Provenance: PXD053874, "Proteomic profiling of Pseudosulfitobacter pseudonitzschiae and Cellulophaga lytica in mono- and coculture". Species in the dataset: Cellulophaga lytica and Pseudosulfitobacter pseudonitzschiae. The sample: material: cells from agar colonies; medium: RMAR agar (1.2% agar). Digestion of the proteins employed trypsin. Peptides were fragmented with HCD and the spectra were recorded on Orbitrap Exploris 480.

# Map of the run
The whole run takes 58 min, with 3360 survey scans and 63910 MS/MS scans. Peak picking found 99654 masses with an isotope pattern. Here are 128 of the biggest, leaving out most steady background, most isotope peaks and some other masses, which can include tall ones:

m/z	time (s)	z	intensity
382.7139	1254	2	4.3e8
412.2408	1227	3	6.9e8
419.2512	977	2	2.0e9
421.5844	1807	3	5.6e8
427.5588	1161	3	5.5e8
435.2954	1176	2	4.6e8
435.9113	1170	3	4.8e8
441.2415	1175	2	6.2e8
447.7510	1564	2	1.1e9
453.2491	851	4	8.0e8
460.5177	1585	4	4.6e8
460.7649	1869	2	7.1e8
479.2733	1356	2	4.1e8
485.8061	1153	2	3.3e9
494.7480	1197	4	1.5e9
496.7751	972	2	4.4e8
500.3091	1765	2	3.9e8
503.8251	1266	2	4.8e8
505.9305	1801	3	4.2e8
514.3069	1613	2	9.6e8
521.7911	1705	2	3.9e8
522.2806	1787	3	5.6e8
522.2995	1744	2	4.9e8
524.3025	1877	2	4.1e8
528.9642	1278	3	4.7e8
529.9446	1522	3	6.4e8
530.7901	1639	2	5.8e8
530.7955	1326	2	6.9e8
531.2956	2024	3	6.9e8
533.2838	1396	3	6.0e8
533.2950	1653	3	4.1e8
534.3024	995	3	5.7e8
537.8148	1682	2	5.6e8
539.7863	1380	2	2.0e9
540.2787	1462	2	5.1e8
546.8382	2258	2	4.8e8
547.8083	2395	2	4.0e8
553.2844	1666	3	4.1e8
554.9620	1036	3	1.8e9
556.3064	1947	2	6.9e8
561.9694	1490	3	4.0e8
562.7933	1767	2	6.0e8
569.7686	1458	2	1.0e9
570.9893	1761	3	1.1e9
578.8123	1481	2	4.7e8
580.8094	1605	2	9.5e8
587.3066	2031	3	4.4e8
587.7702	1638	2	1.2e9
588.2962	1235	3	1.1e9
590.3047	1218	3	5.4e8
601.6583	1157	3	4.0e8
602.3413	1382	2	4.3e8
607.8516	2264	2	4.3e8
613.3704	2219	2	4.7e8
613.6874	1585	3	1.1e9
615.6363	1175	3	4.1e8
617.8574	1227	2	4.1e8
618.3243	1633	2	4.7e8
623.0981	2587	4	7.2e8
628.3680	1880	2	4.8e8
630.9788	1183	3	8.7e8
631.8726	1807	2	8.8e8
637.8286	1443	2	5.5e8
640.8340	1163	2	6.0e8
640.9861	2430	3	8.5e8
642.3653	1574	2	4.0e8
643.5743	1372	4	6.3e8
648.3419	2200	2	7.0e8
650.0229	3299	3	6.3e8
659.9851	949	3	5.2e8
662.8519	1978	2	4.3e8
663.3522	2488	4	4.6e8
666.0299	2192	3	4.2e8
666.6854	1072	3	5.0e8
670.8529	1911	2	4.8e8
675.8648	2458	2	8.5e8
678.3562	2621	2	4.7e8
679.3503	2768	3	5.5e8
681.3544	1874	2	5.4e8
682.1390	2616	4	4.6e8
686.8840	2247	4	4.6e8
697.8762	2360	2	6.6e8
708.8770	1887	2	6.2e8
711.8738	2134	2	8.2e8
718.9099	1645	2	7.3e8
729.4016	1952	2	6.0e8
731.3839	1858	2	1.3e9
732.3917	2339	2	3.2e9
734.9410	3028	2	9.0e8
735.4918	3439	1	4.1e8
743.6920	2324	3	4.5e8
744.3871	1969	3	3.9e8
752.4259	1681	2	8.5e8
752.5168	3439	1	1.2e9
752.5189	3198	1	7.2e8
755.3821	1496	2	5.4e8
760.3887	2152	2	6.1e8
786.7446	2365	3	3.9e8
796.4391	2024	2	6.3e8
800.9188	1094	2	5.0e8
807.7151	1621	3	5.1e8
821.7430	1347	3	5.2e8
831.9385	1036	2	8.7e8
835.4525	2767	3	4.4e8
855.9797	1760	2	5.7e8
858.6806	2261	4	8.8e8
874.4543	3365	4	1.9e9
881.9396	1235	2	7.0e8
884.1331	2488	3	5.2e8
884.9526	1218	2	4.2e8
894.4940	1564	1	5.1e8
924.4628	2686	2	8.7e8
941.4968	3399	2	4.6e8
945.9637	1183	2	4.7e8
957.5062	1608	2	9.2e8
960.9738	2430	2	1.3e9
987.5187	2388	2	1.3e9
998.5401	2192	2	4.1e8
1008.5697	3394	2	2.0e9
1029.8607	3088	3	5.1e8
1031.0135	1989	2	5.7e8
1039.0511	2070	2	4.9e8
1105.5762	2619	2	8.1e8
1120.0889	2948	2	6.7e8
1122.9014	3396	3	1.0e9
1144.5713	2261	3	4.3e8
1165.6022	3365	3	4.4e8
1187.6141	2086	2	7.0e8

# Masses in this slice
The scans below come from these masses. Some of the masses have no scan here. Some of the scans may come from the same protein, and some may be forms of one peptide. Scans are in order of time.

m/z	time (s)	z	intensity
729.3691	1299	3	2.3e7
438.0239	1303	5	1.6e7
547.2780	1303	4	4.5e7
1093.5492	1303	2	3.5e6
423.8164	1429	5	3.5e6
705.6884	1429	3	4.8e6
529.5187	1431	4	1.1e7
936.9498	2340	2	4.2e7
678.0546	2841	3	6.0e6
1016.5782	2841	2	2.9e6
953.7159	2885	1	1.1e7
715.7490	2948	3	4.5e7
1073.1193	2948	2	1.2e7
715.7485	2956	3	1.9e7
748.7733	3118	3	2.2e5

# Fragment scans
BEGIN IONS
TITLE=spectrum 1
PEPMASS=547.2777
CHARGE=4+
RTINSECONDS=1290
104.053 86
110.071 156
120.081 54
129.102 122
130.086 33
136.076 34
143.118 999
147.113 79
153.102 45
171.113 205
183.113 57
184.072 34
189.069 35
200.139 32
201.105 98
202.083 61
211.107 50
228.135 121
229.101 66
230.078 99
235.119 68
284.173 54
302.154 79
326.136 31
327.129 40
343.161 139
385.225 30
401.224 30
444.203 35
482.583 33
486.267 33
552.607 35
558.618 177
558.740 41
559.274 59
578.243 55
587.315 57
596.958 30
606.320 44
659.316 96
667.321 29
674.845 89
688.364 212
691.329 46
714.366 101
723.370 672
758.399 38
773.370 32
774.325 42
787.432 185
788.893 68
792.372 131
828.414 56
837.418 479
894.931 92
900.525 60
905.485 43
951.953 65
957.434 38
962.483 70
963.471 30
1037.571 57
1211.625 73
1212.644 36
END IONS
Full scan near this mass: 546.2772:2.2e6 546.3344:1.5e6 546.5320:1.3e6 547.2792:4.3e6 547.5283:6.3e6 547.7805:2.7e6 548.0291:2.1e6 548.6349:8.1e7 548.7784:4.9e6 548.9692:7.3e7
First choice: GILNDPMPHC[+71.0371]HIVTTTTHK (0.90)
Source protein: Serine hydroxymethyltransferase (glyA, F0R9X8)
Identified fragments:
- 147.113: y1
- 284.173: y2
- 385.225: y3
- 486.267: y4
- 587.315: y5
- 688.364: y6
- 787.432: y7
- 900.525: y8
- 1037.571: y9
- 1211.625: y10
- 606.320: y10^2
- 674.845: y11^2
- 723.370: y12^2
- 482.583: y12^3
- 788.893: y13^2
- 837.418: y14^2
- 558.618: y14^3
- 894.931: y15^2
- 596.958: y15^3
- 171.113: b2
- 129.102: y1-H2O
- 130.086: y1-NH3
- 714.366: y12-H2O^2
- 828.414: y14-H2O^2
- 153.102: b2-H2O
- 691.329: b12-H2O^2
- 143.118: a2
- 200.139: int. LN-CO
- 201.105: int. PM-CO
- 202.083: int. ND-CO
- 228.135: int. LN
- 229.101: int. PM
- 230.078: int. ND
- 235.119: int. PH
- 327.129: int. NDP
- 343.161: int. LND
- 104.053: M immonium
- 110.071: H immonium

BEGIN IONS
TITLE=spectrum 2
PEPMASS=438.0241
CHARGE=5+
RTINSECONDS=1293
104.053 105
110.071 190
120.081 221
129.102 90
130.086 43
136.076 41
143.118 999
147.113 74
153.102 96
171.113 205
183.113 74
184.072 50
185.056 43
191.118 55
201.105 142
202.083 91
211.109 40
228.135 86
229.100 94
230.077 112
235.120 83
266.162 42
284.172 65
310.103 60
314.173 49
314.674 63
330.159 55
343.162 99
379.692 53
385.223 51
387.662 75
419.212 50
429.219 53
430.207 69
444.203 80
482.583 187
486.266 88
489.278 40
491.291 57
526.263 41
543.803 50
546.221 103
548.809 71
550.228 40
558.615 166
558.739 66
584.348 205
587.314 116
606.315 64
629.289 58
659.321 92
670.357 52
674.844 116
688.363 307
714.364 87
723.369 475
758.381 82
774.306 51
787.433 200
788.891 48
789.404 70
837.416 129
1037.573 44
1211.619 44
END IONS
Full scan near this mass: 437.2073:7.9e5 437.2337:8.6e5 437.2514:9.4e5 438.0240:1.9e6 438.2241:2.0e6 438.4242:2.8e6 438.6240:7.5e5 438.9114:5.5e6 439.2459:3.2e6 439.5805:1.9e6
The same neutral mass as scan 1, at another charge and at about the same time. Shared peaks include that scan's y10, y10^2, y11^2, y12^2, y12^3, y13^2, y14^2 and y14^3.
First choice: GILNDPMPHC[+71.0371]HIVTTTTHK (0.90)
Source protein: Serine hydroxymethyltransferase (glyA, F0R9X8)
Identified fragments:
- 147.113: y1
- 284.172: y2
- 385.223: y3
- 486.266: y4
- 587.314: y5
- 688.363: y6
- 787.433: y7
- 1037.573: y9
- 1211.619: y10
- 606.315: y10^2
- 674.844: y11^2
- 723.369: y12^2
- 482.583: y12^3
- 788.891: y13^2
- 526.263: y13^3
- 837.416: y14^2
- 558.615: y14^3
- 171.113: b2
- 129.102: y1-H2O
- 130.086: y1-NH3
- 266.162: y2-H2O
- 670.357: y6-H2O
- 714.364: y12-H2O^2
- 153.102: b2-H2O
- 143.118: a2
- 201.105: int. PM-CO
- 202.083: int. ND-CO
- 228.135: int. LN
- 229.100: int. PM
- 230.077: int. ND
- 235.120: int. PH
- 343.162: int. LND
- 546.221: int. PHC[+71.0371]H
- 758.381: int. PHC[+71.0371]HIV
- 104.053: M immonium
- 110.071: H immonium

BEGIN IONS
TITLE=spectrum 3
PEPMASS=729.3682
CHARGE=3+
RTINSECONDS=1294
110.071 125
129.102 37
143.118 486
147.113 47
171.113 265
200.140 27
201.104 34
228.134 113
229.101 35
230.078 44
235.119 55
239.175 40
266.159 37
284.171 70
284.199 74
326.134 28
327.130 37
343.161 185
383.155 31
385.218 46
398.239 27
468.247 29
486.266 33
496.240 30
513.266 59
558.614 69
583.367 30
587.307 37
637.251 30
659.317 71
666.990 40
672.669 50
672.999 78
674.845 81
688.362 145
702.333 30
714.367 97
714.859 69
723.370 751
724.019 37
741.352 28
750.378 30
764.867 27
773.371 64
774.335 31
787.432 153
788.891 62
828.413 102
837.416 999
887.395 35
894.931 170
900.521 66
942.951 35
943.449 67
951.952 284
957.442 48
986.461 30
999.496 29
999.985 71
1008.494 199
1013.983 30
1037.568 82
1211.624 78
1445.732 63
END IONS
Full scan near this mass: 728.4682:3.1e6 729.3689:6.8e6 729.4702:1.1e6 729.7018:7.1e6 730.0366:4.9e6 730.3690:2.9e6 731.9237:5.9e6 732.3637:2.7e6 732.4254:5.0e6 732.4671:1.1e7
Same neutral mass as scan 1, in a different charge state and at about the same time. Shared peaks include that scan's y8, y9, y10, y11^2, y12^2, y13^2, y14^2 and y15^2.
First choice: GILNDPMPHC[+71.0371]HIVTTTTHK (0.90)
Source protein: Serine hydroxymethyltransferase (glyA, F0R9X8)
Identified fragments:
- 147.113: y1
- 284.171: y2
- 385.218: y3
- 486.266: y4
- 587.307: y5
- 688.362: y6
- 787.432: y7
- 900.521: y8
- 1037.568: y9
- 1211.624: y10
- 674.845: y11^2
- 1445.732: y12
- 723.370: y12^2
- 788.891: y13^2
- 837.416: y14^2
- 894.931: y15^2
- 1008.494: y17^2
- 672.669: y17^3
- 171.113: b2
- 284.199: b3
- 398.239: b4
- 513.266: b5
- 741.352: b7
- 951.952: b17^2
- 129.102: y1-H2O
- 266.159: y2-H2O
- 714.367: y12-H2O^2
- 714.859: y12-NH3^2
- 828.413: y14-H2O^2
- 999.496: y17-H2O^2
- 999.985: y17-NH3^2
- 496.240: b5-NH3
- 942.951: b17-H2O^2
- 943.449: b17-NH3^2
- 143.118: a2
- 200.140: int. LN-CO
- 201.104: int. PM-CO
- 228.134: int. LN
- 229.101: int. PM
- 230.078: int. ND
- 235.119: int. PH
- 327.130: int. NDP
- 343.161: int. LND
- 110.071: H immonium
- 672.999: y17^3 iso1

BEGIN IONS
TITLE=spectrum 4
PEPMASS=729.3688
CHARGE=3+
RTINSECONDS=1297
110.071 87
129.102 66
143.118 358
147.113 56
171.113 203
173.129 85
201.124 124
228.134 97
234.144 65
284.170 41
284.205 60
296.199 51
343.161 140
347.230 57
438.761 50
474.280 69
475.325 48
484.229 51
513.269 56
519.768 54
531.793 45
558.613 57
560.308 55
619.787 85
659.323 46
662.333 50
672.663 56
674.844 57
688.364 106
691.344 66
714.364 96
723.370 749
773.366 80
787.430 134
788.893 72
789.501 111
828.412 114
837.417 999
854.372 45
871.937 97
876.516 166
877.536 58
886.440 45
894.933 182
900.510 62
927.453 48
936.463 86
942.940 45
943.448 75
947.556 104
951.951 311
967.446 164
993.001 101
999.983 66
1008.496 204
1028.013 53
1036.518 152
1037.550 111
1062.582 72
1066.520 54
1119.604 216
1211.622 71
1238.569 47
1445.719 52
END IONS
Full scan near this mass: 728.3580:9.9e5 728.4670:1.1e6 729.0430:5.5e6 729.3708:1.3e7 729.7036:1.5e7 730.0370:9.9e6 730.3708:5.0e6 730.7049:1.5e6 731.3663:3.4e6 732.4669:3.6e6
The same neutral mass as scan 2, in a different charge state and at about the same time. Recurring here: scan 2's y2, y6, y7, y10, y11^2, y12^2, y13^2 and y14^2.
First choice: GILNDPMPHC[+71.0371]HIVTTTTHK (0.90)
Source protein: Serine hydroxymethyltransferase (glyA, F0R9X8)
Identified fragments:
- 147.113: y1
- 284.170: y2
- 688.364: y6
- 787.430: y7
- 900.510: y8
- 1211.622: y10
- 674.844: y11^2
- 1445.719: y12
- 723.370: y12^2
- 788.893: y13^2
- 837.417: y14^2
- 894.933: y15^2
- 1008.496: y17^2
- 672.663: y17^3
- 171.113: b2
- 513.269: b5
- 129.102: y1-H2O
- 714.364: y12-H2O^2
- 828.412: y14-H2O^2
- 999.983: y17-NH3^2
- 943.448: b17-NH3^2
- 143.118: a2
- 173.129: int. VT-CO
- 201.124: int. VT
- 228.134: int. LN
- 343.161: int. LND
- 110.071: H immonium

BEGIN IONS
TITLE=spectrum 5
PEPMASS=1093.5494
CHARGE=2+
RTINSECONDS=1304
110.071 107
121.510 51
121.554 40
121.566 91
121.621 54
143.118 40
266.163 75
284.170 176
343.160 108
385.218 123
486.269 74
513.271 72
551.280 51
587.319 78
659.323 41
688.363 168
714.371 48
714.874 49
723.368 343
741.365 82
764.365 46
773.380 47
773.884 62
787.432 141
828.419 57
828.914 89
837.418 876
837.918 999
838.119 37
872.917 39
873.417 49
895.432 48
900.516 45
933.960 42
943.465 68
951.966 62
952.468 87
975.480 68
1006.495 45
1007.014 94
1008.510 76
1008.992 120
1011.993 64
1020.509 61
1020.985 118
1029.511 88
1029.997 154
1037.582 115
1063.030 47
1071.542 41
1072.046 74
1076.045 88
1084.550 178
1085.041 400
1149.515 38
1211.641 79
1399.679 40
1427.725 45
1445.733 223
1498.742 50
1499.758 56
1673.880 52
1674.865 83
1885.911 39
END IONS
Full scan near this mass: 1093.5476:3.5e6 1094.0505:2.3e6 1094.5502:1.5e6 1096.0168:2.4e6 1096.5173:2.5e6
The same neutral mass as scan 2, at another charge and at about the same time. Recurring here: that scan's y4, y5, y6, y7, y9, y10, y12^2 and y14^2.
First choice: GILNDPMPHC[+71.0371]HIVTTTTHK (0.90)
Source protein: Serine hydroxymethyltransferase (glyA, F0R9X8)
Identified fragments:
- 284.170: y2
- 385.218: y3
- 486.269: y4
- 587.319: y5
- 688.363: y6
- 787.432: y7
- 900.516: y8
- 1037.582: y9
- 1211.641: y10
- 1445.733: y12
- 723.368: y12^2
- 837.418: y14^2
- 1008.510: y17^2
- 513.271: b5
- 741.365: b7
- 975.480: b9
- 1149.515: b10
- 1399.679: b12
- 1498.742: b13
- 951.966: b17^2
- 1020.509: b18^2
- 266.163: y2-H2O
- 1427.725: y12-H2O
- 714.371: y12-H2O^2
- 828.419: y14-H2O^2
- 828.914: y14-NH3^2
- 1885.911: b17-NH3
- 943.465: b17-NH3^2
- 1011.993: b18-NH3^2
- 143.118: a2
- 1084.550: parent-H2O^2
- 1085.041: parent-NH3^2
- 343.160: int. LND
- 110.071: H immonium
- 714.874: y12-H2O^2 iso1
- 837.918: y14^2 iso1
- 952.468: b17^2 iso1
- 1499.758: b13 iso1

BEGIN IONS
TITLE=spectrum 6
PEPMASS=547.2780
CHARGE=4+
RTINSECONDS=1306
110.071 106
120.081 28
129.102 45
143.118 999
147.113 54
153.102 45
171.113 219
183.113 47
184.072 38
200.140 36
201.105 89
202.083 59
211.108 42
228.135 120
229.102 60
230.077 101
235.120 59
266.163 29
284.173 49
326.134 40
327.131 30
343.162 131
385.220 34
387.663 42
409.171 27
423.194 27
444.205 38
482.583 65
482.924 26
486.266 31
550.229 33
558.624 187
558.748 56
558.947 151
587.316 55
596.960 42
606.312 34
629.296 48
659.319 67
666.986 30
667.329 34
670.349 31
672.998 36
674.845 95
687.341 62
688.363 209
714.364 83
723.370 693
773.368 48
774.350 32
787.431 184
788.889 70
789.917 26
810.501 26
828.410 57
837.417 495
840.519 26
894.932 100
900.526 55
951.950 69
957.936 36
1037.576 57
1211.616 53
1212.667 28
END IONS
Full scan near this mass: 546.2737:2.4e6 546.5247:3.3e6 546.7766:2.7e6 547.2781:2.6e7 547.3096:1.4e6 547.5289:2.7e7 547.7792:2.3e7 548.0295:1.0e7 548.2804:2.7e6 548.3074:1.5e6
The same neutral mass as scan 3, in a different charge state and at about the same time. Recurring here: that scan's y7, y9, y10, y11^2, y12^2, y13^2, y14^2 and y15^2.
First choice: GILNDPMPHC[+71.0371]HIVTTTTHK (0.90)
Source protein: Serine hydroxymethyltransferase (glyA, F0R9X8)
Identified fragments:
- 147.113: y1
- 284.173: y2
- 385.220: y3
- 486.266: y4
- 587.316: y5
- 688.363: y6
- 787.431: y7
- 1037.576: y9
- 1211.616: y10
- 606.312: y10^2
- 674.845: y11^2
- 723.370: y12^2
- 482.583: y12^3
- 788.889: y13^2
- 837.417: y14^2
- 894.932: y15^2
- 596.960: y15^3
- 171.113: b2
- 129.102: y1-H2O
- 266.163: y2-H2O
- 670.349: y6-H2O
- 714.364: y12-H2O^2
- 828.410: y14-H2O^2
- 153.102: b2-H2O
- 143.118: a2
- 200.140: int. LN-CO
- 201.105: int. PM-CO
- 202.083: int. ND-CO
- 228.135: int. LN
- 229.102: int. PM
- 230.077: int. ND
- 235.120: int. PH
- 327.131: int. NDP
- 343.162: int. LND
- 110.071: H immonium

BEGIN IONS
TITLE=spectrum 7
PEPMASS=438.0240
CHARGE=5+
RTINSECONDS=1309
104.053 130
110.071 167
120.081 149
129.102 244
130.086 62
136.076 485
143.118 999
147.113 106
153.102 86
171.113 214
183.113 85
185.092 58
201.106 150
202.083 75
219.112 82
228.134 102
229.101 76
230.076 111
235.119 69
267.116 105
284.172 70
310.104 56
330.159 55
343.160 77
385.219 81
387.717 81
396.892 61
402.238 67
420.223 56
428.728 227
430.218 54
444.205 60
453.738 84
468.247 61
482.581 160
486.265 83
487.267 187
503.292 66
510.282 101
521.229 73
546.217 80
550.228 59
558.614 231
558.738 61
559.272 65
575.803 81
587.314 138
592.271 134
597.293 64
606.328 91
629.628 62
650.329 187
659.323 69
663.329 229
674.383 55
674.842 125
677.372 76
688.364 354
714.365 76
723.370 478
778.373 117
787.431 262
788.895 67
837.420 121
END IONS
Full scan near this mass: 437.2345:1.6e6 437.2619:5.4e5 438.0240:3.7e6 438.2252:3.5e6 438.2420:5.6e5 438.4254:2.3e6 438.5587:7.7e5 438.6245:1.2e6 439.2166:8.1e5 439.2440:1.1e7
The same precursor as scan 2 and at about the same time. The peaks in common include scan 2's y6, y7, y11^2, y12^2, y12^3, y13^2, y14^2 and y14^3.
First choice: GILNDPMPHC[+71.0371]HIVTTTTHK (0.90)
Source protein: Serine hydroxymethyltransferase (glyA, F0R9X8)
Identified fragments:
- 147.113: y1
- 284.172: y2
- 385.219: y3
- 486.265: y4
- 587.314: y5
- 688.364: y6
- 787.431: y7
- 674.842: y11^2
- 723.370: y12^2
- 482.581: y12^3
- 788.895: y13^2
- 837.420: y14^2
- 558.614: y14^3
- 171.113: b2
- 129.102: y1-H2O
- 130.086: y1-NH3
- 510.282: y9-H2O^2
- 714.365: y12-H2O^2
- 153.102: b2-H2O
- 143.118: a2
- 201.106: int. PM-CO
- 202.083: int. ND-CO
- 228.134: int. LN
- 229.101: int. PM
- 230.076: int. ND
- 235.119: int. PH
- 343.160: int. LND
- 104.053: M immonium
- 110.071: H immonium

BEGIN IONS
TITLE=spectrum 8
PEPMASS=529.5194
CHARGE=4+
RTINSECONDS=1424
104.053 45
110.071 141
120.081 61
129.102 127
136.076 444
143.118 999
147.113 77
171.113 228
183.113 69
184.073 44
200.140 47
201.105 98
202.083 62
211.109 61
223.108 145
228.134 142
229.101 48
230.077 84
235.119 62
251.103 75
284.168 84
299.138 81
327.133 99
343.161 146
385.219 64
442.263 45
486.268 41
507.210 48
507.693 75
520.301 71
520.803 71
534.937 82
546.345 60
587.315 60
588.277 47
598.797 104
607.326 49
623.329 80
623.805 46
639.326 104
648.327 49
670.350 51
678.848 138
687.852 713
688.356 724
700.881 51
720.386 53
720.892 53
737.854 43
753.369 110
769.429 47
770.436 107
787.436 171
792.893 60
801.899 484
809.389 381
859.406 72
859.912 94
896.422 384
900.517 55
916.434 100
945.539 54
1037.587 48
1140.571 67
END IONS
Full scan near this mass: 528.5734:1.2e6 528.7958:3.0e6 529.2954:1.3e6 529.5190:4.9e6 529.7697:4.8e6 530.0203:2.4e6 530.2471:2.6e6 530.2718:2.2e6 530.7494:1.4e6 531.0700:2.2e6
Against scan 1, the neutral mass is about 71.03 Da lighter. The peaks in common include that scan's y2, y3, y4, y5, y6, y7, y8 and y9. Shifted by that mass, divided by the ion's charge: that scan's y10 to 1140.571, y11^2 to 639.326, y12^2 to 687.852, y13^2 to 753.369, y14^2 to 801.899.
First choice: GILNDPMPHCHIVTTTTHK (0.90)
Source protein: Serine hydroxymethyltransferase (glyA, F0R9X8)
Identified fragments:
- 147.113: y1
- 284.168: y2
- 385.219: y3
- 486.268: y4
- 587.315: y5
- 688.356: y6
- 787.436: y7
- 900.517: y8
- 1037.587: y9
- 1140.571: y10
- 639.326: y11^2
- 687.852: y12^2
- 753.369: y13^2
- 801.899: y14^2
- 534.937: y14^3
- 859.406: y15^2
- 171.113: b2
- 916.434: b17^2
- 129.102: y1-H2O
- 235.119: y4-NH3^2
- 670.350: y6-H2O
- 769.429: y7-H2O
- 678.848: y12-H2O^2
- 792.893: y14-H2O^2
- 143.118: a2
- 200.140: int. LN-CO
- 201.105: int. PM-CO
- 202.083: int. ND-CO
- 228.134: int. LN
- 229.101: int. PM
- 230.077: int. ND
- 343.161: int. LND
- 104.053: M immonium
- 110.071: H immonium
- 859.912: y15^2 iso1

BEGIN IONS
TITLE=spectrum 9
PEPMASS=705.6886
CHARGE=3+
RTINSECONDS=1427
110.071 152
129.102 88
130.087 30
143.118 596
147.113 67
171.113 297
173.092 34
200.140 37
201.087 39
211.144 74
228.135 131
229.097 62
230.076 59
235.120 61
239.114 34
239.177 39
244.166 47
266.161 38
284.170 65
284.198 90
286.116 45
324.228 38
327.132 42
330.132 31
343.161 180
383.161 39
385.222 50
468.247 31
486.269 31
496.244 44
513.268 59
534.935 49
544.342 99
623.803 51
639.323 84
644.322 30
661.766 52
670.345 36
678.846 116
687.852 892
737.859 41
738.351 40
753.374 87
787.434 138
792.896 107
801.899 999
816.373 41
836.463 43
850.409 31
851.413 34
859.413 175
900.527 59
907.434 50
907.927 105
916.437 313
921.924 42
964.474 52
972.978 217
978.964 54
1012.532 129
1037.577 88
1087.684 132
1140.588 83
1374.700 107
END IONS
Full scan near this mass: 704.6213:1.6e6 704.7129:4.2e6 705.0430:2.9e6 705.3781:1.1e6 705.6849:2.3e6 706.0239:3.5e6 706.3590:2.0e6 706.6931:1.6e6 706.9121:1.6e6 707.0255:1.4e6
Same neutral mass as scan 8, in a different charge state and at about the same time. Shared peaks include that scan's y7, y9, y10, y11^2, y12^2, y13^2, y14^2 and y15^2.
First choice: GILNDPMPHCHIVTTTTHK (0.90)
Source protein: Serine hydroxymethyltransferase (glyA, F0R9X8)
Identified fragments:
- 147.113: y1
- 284.170: y2
- 385.222: y3
- 486.269: y4
- 787.434: y7
- 1037.577: y9
- 1140.588: y10
- 639.323: y11^2
- 1374.700: y12
- 687.852: y12^2
- 753.374: y13^2
- 801.899: y14^2
- 859.413: y15^2
- 972.978: y17^2
- 171.113: b2
- 284.198: b3
- 513.268: b5
- 129.102: y1-H2O
- 130.087: y1-NH3
- 266.161: y2-H2O
- 678.846: y12-H2O^2
- 792.896: y14-H2O^2
- 850.409: y15-H2O^2
- 964.474: y17-NH3^2
- 496.244: b5-NH3
- 907.434: b17-H2O^2
- 907.927: b17-NH3^2
- 143.118: a2
- 200.140: int. LN-CO
- 228.135: int. LN
- 230.076: int. ND
- 235.120: int. PH
- 239.114: int. TH
- 327.132: int. NDP
- 343.161: int. LND
- 110.071: H immonium

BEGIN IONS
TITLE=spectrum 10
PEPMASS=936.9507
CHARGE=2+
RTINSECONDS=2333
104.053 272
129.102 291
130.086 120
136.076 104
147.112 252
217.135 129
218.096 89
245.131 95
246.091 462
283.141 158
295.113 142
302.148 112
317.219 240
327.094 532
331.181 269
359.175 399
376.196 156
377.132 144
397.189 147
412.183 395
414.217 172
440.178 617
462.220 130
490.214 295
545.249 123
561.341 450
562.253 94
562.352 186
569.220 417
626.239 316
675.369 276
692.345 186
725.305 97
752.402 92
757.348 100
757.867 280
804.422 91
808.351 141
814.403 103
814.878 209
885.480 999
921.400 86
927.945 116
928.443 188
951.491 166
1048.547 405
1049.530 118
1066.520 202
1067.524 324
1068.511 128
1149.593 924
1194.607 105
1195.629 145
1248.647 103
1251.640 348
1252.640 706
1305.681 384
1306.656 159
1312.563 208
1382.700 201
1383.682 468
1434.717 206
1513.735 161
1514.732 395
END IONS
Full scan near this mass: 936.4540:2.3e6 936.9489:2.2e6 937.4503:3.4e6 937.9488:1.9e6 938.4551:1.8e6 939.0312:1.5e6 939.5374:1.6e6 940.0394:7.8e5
First choice: GGMIMMGKDFENPFGIK selected as M+1 (0.99)
Source protein: Serine hydroxymethyltransferase (glyA, F0R9X8)
Identified fragments:
- 147.112: y1
- 317.219: y3
- 561.341: y5
- 804.422: y7
- 951.491: y8
- 1066.520: y9
- 1194.607: y10
- 1251.640: y11
- 1513.735: y13
- 246.091: b3
- 359.175: b4
- 490.214: b5
- 921.400: b9
- 129.102: y1-H2O
- 130.086: y1-NH3
- 218.096: a3
- 331.181: a4
- 462.220: a5
- 927.945: parent-NH3^2
- 302.148: int. PFG
- 104.053: M immonium
- 928.443: parent-NH3^2 iso1
- 1067.524: y9 iso1
- 1252.640: y11 iso1
- 1514.732: y13 iso1

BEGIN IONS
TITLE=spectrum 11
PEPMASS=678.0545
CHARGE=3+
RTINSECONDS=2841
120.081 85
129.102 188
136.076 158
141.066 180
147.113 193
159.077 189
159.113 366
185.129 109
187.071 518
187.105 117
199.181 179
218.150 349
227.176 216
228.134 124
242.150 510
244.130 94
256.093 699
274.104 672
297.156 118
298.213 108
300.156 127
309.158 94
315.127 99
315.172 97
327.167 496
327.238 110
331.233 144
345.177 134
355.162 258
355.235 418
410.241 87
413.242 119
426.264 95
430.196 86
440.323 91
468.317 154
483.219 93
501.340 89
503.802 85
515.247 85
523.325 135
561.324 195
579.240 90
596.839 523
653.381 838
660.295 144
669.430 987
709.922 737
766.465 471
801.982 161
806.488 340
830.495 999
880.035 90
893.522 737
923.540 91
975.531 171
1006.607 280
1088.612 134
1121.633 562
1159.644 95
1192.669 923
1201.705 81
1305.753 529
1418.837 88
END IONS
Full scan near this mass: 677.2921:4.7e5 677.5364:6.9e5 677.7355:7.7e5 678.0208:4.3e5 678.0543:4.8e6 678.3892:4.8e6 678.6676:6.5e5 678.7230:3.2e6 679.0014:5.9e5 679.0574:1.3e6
First choice: ADSVGALLLADISHPAGLIAK (0.99)
Source protein: Serine hydroxymethyltransferase (glyA, F0R9X8)
Identified fragments:
- 147.113: y1
- 218.150: y2
- 331.233: y3
- 501.340: y5
- 669.430: y7
- 806.488: y8
- 893.522: y9
- 1006.607: y10
- 503.802: y10^2
- 1121.633: y11
- 561.324: y11^2
- 1192.669: y12
- 596.839: y12^2
- 1305.753: y13
- 653.381: y13^2
- 1418.837: y14
- 709.922: y14^2
- 766.465: y15^2
- 801.982: y16^2
- 830.495: y17^2
- 880.035: y18^2
- 923.540: y19^2
- 187.071: b2
- 274.104: b3
- 430.196: b5
- 129.102: y1-H2O
- 256.093: b3-H2O
- 355.162: b4-H2O
- 483.219: b6-H2O
- 159.077: a2
- 185.129: int. AL
- 199.181: int. LL-CO
- 227.176: int. LL
- 228.134: int. VGA
- 242.150: int. GAL
- 244.130: int. SVG
- 298.213: int. ALL
- 300.156: int. LAD
- 355.235: int. GALL
- 413.242: int. LLAD
- 523.325: int. PAGLIA

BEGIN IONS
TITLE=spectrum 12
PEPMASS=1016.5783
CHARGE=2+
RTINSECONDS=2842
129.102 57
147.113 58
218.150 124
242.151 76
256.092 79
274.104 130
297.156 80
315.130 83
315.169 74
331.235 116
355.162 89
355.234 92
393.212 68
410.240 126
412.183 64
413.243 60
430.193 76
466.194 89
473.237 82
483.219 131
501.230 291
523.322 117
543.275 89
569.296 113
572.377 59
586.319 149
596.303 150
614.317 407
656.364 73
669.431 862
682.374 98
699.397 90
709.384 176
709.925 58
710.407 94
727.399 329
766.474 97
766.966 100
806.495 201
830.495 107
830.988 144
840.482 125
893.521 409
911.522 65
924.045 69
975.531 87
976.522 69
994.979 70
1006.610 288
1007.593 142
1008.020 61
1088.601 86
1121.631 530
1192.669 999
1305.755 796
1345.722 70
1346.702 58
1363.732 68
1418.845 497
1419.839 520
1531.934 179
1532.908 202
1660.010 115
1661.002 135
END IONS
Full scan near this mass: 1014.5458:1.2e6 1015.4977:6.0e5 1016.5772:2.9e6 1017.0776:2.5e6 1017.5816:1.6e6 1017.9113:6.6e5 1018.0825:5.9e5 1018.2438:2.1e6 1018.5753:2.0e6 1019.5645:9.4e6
The same neutral mass as scan 11, at another charge and at about the same time. The peaks in common include that scan's y10, y11, y12, y13, y14, y14^2, y15^2 and y17^2.
First choice: ADSVGALLLADISHPAGLIAK (0.99)
Source protein: Serine hydroxymethyltransferase (glyA, F0R9X8)
Identified fragments:
- 147.113: y1
- 218.150: y2
- 331.235: y3
- 572.377: y6
- 669.431: y7
- 806.495: y8
- 893.521: y9
- 1006.610: y10
- 1121.631: y11
- 1192.669: y12
- 1305.755: y13
- 1418.845: y14
- 709.925: y14^2
- 1531.934: y15
- 766.474: y15^2
- 830.495: y17^2
- 274.104: b3
- 430.193: b5
- 501.230: b6
- 614.317: b7
- 727.399: b8
- 840.482: b9
- 911.522: b10
- 1363.732: b14
- 682.374: b14^2
- 129.102: y1-H2O
- 256.092: b3-H2O
- 355.162: b4-H2O
- 412.183: b5-H2O
- 483.219: b6-H2O
- 596.303: b7-H2O
- 709.384: b8-H2O
- 1345.722: b14-H2O
- 473.237: a6
- 586.319: a7
- 242.151: int. GAL
- 315.169: int. SVGA
- 355.234: int. GALL
- 413.243: int. LLAD
- 523.322: int. PAGLIA
- 1419.839: y14 iso1

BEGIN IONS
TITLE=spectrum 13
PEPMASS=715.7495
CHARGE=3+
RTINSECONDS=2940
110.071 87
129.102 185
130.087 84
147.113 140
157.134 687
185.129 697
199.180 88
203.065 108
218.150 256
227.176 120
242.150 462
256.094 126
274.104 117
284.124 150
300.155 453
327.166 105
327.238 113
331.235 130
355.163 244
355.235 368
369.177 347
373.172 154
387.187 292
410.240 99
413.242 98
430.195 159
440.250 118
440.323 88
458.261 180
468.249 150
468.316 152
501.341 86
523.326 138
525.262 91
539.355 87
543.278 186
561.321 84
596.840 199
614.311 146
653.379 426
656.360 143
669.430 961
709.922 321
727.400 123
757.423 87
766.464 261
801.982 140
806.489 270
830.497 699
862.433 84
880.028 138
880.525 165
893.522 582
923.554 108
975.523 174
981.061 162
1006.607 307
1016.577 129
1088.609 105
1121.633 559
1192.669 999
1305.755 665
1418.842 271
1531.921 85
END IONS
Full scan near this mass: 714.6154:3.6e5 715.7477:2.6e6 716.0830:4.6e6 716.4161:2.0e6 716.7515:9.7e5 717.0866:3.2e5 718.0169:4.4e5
Relative to scan 12, the neutral mass is about 113.08 Da heavier. The peaks in common include that scan's y11, y12, y13, y14, y14^2, y15, y15^2 and y17^2. Shifted by that mass: that scan's b3 to 387.187 (b4 here), b5 to 543.278 (b6 here), b6 to 614.311 (b7 here), b7 to 727.400 (b8 here).
First choice: IADSVGALLLADISHPAGLIAK (0.99)
Source protein: Serine hydroxymethyltransferase (glyA, F0R9X8)
Identified fragments:
- 147.113: y1
- 218.150: y2
- 331.235: y3
- 501.341: y5
- 669.430: y7
- 806.489: y8
- 893.522: y9
- 1006.607: y10
- 1121.633: y11
- 561.321: y11^2
- 1192.669: y12
- 596.840: y12^2
- 1305.755: y13
- 653.379: y13^2
- 1418.842: y14
- 709.922: y14^2
- 1531.921: y15
- 766.464: y15^2
- 801.982: y16^2
- 830.497: y17^2
- 880.028: y18^2
- 981.061: y20^2
- 1016.577: y21^2
- 185.129: b2
- 300.155: b3
- 387.187: b4
- 543.278: b6
- 614.311: b7
- 727.400: b8
- 129.102: y1-H2O
- 130.087: y1-NH3
- 369.177: b4-H2O
- 468.249: b5-H2O
- 525.262: b6-H2O
- 157.134: a2
- 199.180: int. LL-CO
- 203.065: int. DS
- 227.176: int. LL
- 242.150: int. GAL
- 256.094: int. ADS-H2O
- 274.104: int. ADS
- 355.235: int. GALL
- 373.172: int. ADSV
- 413.242: int. LLAD
- 523.326: int. PAGLIA
- 110.071: H immonium
- 880.525: y18^2 iso1

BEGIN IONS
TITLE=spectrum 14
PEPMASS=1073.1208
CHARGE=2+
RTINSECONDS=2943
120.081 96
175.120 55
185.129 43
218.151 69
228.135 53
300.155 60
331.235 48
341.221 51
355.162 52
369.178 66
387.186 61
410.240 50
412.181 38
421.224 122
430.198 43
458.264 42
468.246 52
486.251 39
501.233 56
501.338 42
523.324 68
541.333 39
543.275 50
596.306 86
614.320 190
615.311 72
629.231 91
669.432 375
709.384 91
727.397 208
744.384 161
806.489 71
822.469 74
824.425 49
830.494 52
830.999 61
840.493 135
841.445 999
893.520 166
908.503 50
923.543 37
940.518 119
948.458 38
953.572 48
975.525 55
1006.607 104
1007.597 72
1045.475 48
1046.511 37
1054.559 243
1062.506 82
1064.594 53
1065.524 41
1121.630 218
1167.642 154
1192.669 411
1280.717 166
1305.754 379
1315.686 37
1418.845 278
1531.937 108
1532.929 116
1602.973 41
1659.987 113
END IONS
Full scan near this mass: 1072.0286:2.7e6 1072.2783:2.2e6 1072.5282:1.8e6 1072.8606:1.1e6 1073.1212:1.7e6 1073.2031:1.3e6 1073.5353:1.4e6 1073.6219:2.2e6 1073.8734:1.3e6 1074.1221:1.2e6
The same neutral mass as scan 13, in a different charge state and at about the same time. Shared peaks include that scan's y9, y10, y11, y12, y13, y14, y15 and y17^2.
First choice: IADSVGALLLADISHPAGLIAK (0.99)
Source protein: Serine hydroxymethyltransferase (glyA, F0R9X8)
Identified fragments:
- 218.151: y2
- 331.235: y3
- 501.338: y5
- 669.432: y7
- 806.489: y8
- 893.520: y9
- 1006.607: y10
- 1121.630: y11
- 1192.669: y12
- 1305.754: y13
- 1418.845: y14
- 1531.937: y15
- 1602.973: y16
- 1659.987: y17
- 830.494: y17^2
- 923.543: y19^2
- 185.129: b2
- 300.155: b3
- 387.186: b4
- 486.251: b5
- 543.275: b6
- 614.320: b7
- 727.397: b8
- 840.493: b9
- 953.572: b10
- 369.178: b4-H2O
- 468.246: b5-H2O
- 596.306: b7-H2O
- 709.384: b8-H2O
- 822.469: b9-H2O
- 458.264: a5
- 1064.594: parent-NH3^2
- 228.135: int. VGA
- 341.221: int. VGAL
- 523.324: int. PAGLIA
- 830.999: y17^2 iso1
- 1532.929: y15 iso1

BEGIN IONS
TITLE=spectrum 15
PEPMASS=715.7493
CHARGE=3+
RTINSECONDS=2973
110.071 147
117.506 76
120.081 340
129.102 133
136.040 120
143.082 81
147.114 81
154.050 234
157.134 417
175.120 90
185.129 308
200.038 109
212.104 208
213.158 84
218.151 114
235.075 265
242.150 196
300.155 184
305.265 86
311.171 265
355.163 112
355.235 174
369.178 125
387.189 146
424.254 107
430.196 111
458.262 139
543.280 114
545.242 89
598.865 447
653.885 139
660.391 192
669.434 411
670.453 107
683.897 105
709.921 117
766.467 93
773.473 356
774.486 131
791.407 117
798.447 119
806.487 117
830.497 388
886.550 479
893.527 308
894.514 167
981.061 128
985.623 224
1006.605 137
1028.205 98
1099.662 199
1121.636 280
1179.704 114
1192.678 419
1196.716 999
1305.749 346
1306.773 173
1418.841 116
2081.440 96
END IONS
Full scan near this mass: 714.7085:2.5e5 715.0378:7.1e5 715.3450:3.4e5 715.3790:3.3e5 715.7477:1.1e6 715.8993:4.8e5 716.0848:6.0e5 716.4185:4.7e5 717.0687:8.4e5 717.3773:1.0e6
The same precursor as scan 13. The peaks in common include scan 13's y11, y12, y13, y14, y14^2, y15^2, y17^2 and y20^2.
First choice: IADSVGALLLADISHPAGLIAK (0.99)
Source protein: Serine hydroxymethyltransferase (glyA, F0R9X8)
Identified fragments:
- 147.114: y1
- 218.151: y2
- 669.434: y7
- 806.487: y8
- 893.527: y9
- 1006.605: y10
- 1121.636: y11
- 1192.678: y12
- 1305.749: y13
- 1418.841: y14
- 709.921: y14^2
- 766.467: y15^2
- 830.497: y17^2
- 981.061: y20^2
- 185.129: b2
- 300.155: b3
- 387.189: b4
- 543.280: b6
- 129.102: y1-H2O
- 369.178: b4-H2O
- 157.134: a2
- 242.150: int. GAL
- 355.235: int. GALL
- 110.071: H immonium

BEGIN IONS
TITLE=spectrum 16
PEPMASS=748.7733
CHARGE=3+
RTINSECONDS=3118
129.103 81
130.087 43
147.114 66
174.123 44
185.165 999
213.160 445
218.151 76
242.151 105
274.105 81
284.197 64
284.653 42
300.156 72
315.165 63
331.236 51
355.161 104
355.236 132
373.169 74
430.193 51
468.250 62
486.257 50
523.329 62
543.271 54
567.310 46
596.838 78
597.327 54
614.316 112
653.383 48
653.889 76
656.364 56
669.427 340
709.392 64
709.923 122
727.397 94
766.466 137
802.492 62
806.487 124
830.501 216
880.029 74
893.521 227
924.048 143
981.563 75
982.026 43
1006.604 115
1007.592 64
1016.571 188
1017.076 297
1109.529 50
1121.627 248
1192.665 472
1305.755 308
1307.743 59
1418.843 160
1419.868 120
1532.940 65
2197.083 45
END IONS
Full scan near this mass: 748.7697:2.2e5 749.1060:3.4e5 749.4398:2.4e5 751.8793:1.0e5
Compared with scan 14, this peptide measures about 99.07 Da heavier. Recurring here: scan 14's y8, y9, y10, y11, y12, y13, y14 and y17^2. Moved by the same mass: scan 14's b2 to 284.197 (b3 here), b4 to 486.257 (b5 here).
First choice: VIADSVGALLLADISHPAGLIAK (0.99)
Source protein: Serine hydroxymethyltransferase (glyA, F0R9X8)
Identified fragments:
- 147.114: y1
- 218.151: y2
- 331.236: y3
- 669.427: y7
- 806.487: y8
- 893.521: y9
- 1006.604: y10
- 1121.627: y11
- 1192.665: y12
- 596.838: y12^2
- 1305.755: y13
- 653.383: y13^2
- 1418.843: y14
- 709.923: y14^2
- 766.466: y15^2
- 830.501: y17^2
- 880.029: y18^2
- 1016.571: y21^2
- 213.160: b2
- 284.197: b3
- 486.257: b5
- 129.103: y1-H2O
- 130.087: y1-NH3
- 468.250: b5-H2O
- 567.310: b6-H2O
- 185.165: a2
- 242.151: int. GAL
- 274.105: int. ADS
- 300.156: int. IAD
- 315.165: int. SVGA
- 355.236: int. GALL
- 653.889: y13^2 iso1
- 1017.076: y21^2 iso1

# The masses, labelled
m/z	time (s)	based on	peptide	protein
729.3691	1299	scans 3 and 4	GILNDPMPHC[+71.0371]HIVTTTTHK	glyA
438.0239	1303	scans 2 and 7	GILNDPMPHC[+71.0371]HIVTTTTHK	glyA
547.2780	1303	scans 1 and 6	GILNDPMPHC[+71.0371]HIVTTTTHK	glyA
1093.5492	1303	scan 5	GILNDPMPHC[+71.0371]HIVTTTTHK	glyA
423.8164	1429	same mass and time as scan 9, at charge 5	GILNDPMPHCHIVTTTTHK	glyA
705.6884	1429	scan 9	GILNDPMPHCHIVTTTTHK	glyA
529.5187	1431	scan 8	GILNDPMPHCHIVTTTTHK	glyA
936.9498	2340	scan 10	GGMIMMGKDFENPFGIK selected as M+1	glyA
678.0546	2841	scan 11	ADSVGALLLADISHPAGLIAK	glyA
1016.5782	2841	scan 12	ADSVGALLLADISHPAGLIAK	glyA
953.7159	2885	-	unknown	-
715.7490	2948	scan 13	IADSVGALLLADISHPAGLIAK	glyA
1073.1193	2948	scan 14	IADSVGALLLADISHPAGLIAK	glyA
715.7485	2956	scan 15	IADSVGALLLADISHPAGLIAK	glyA
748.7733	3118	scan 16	VIADSVGALLLADISHPAGLIAK	glyA

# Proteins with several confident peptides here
- Scans 1, 2, 3, 4, 5, 6, 7, 8, 9, 10, 11, 12, 13, 14, 15 and 16: 5 peptides of Serine hydroxymethyltransferase (glyA, F0R9X8). These scans cover residues 181-222 and 229-245 of its 423 residues.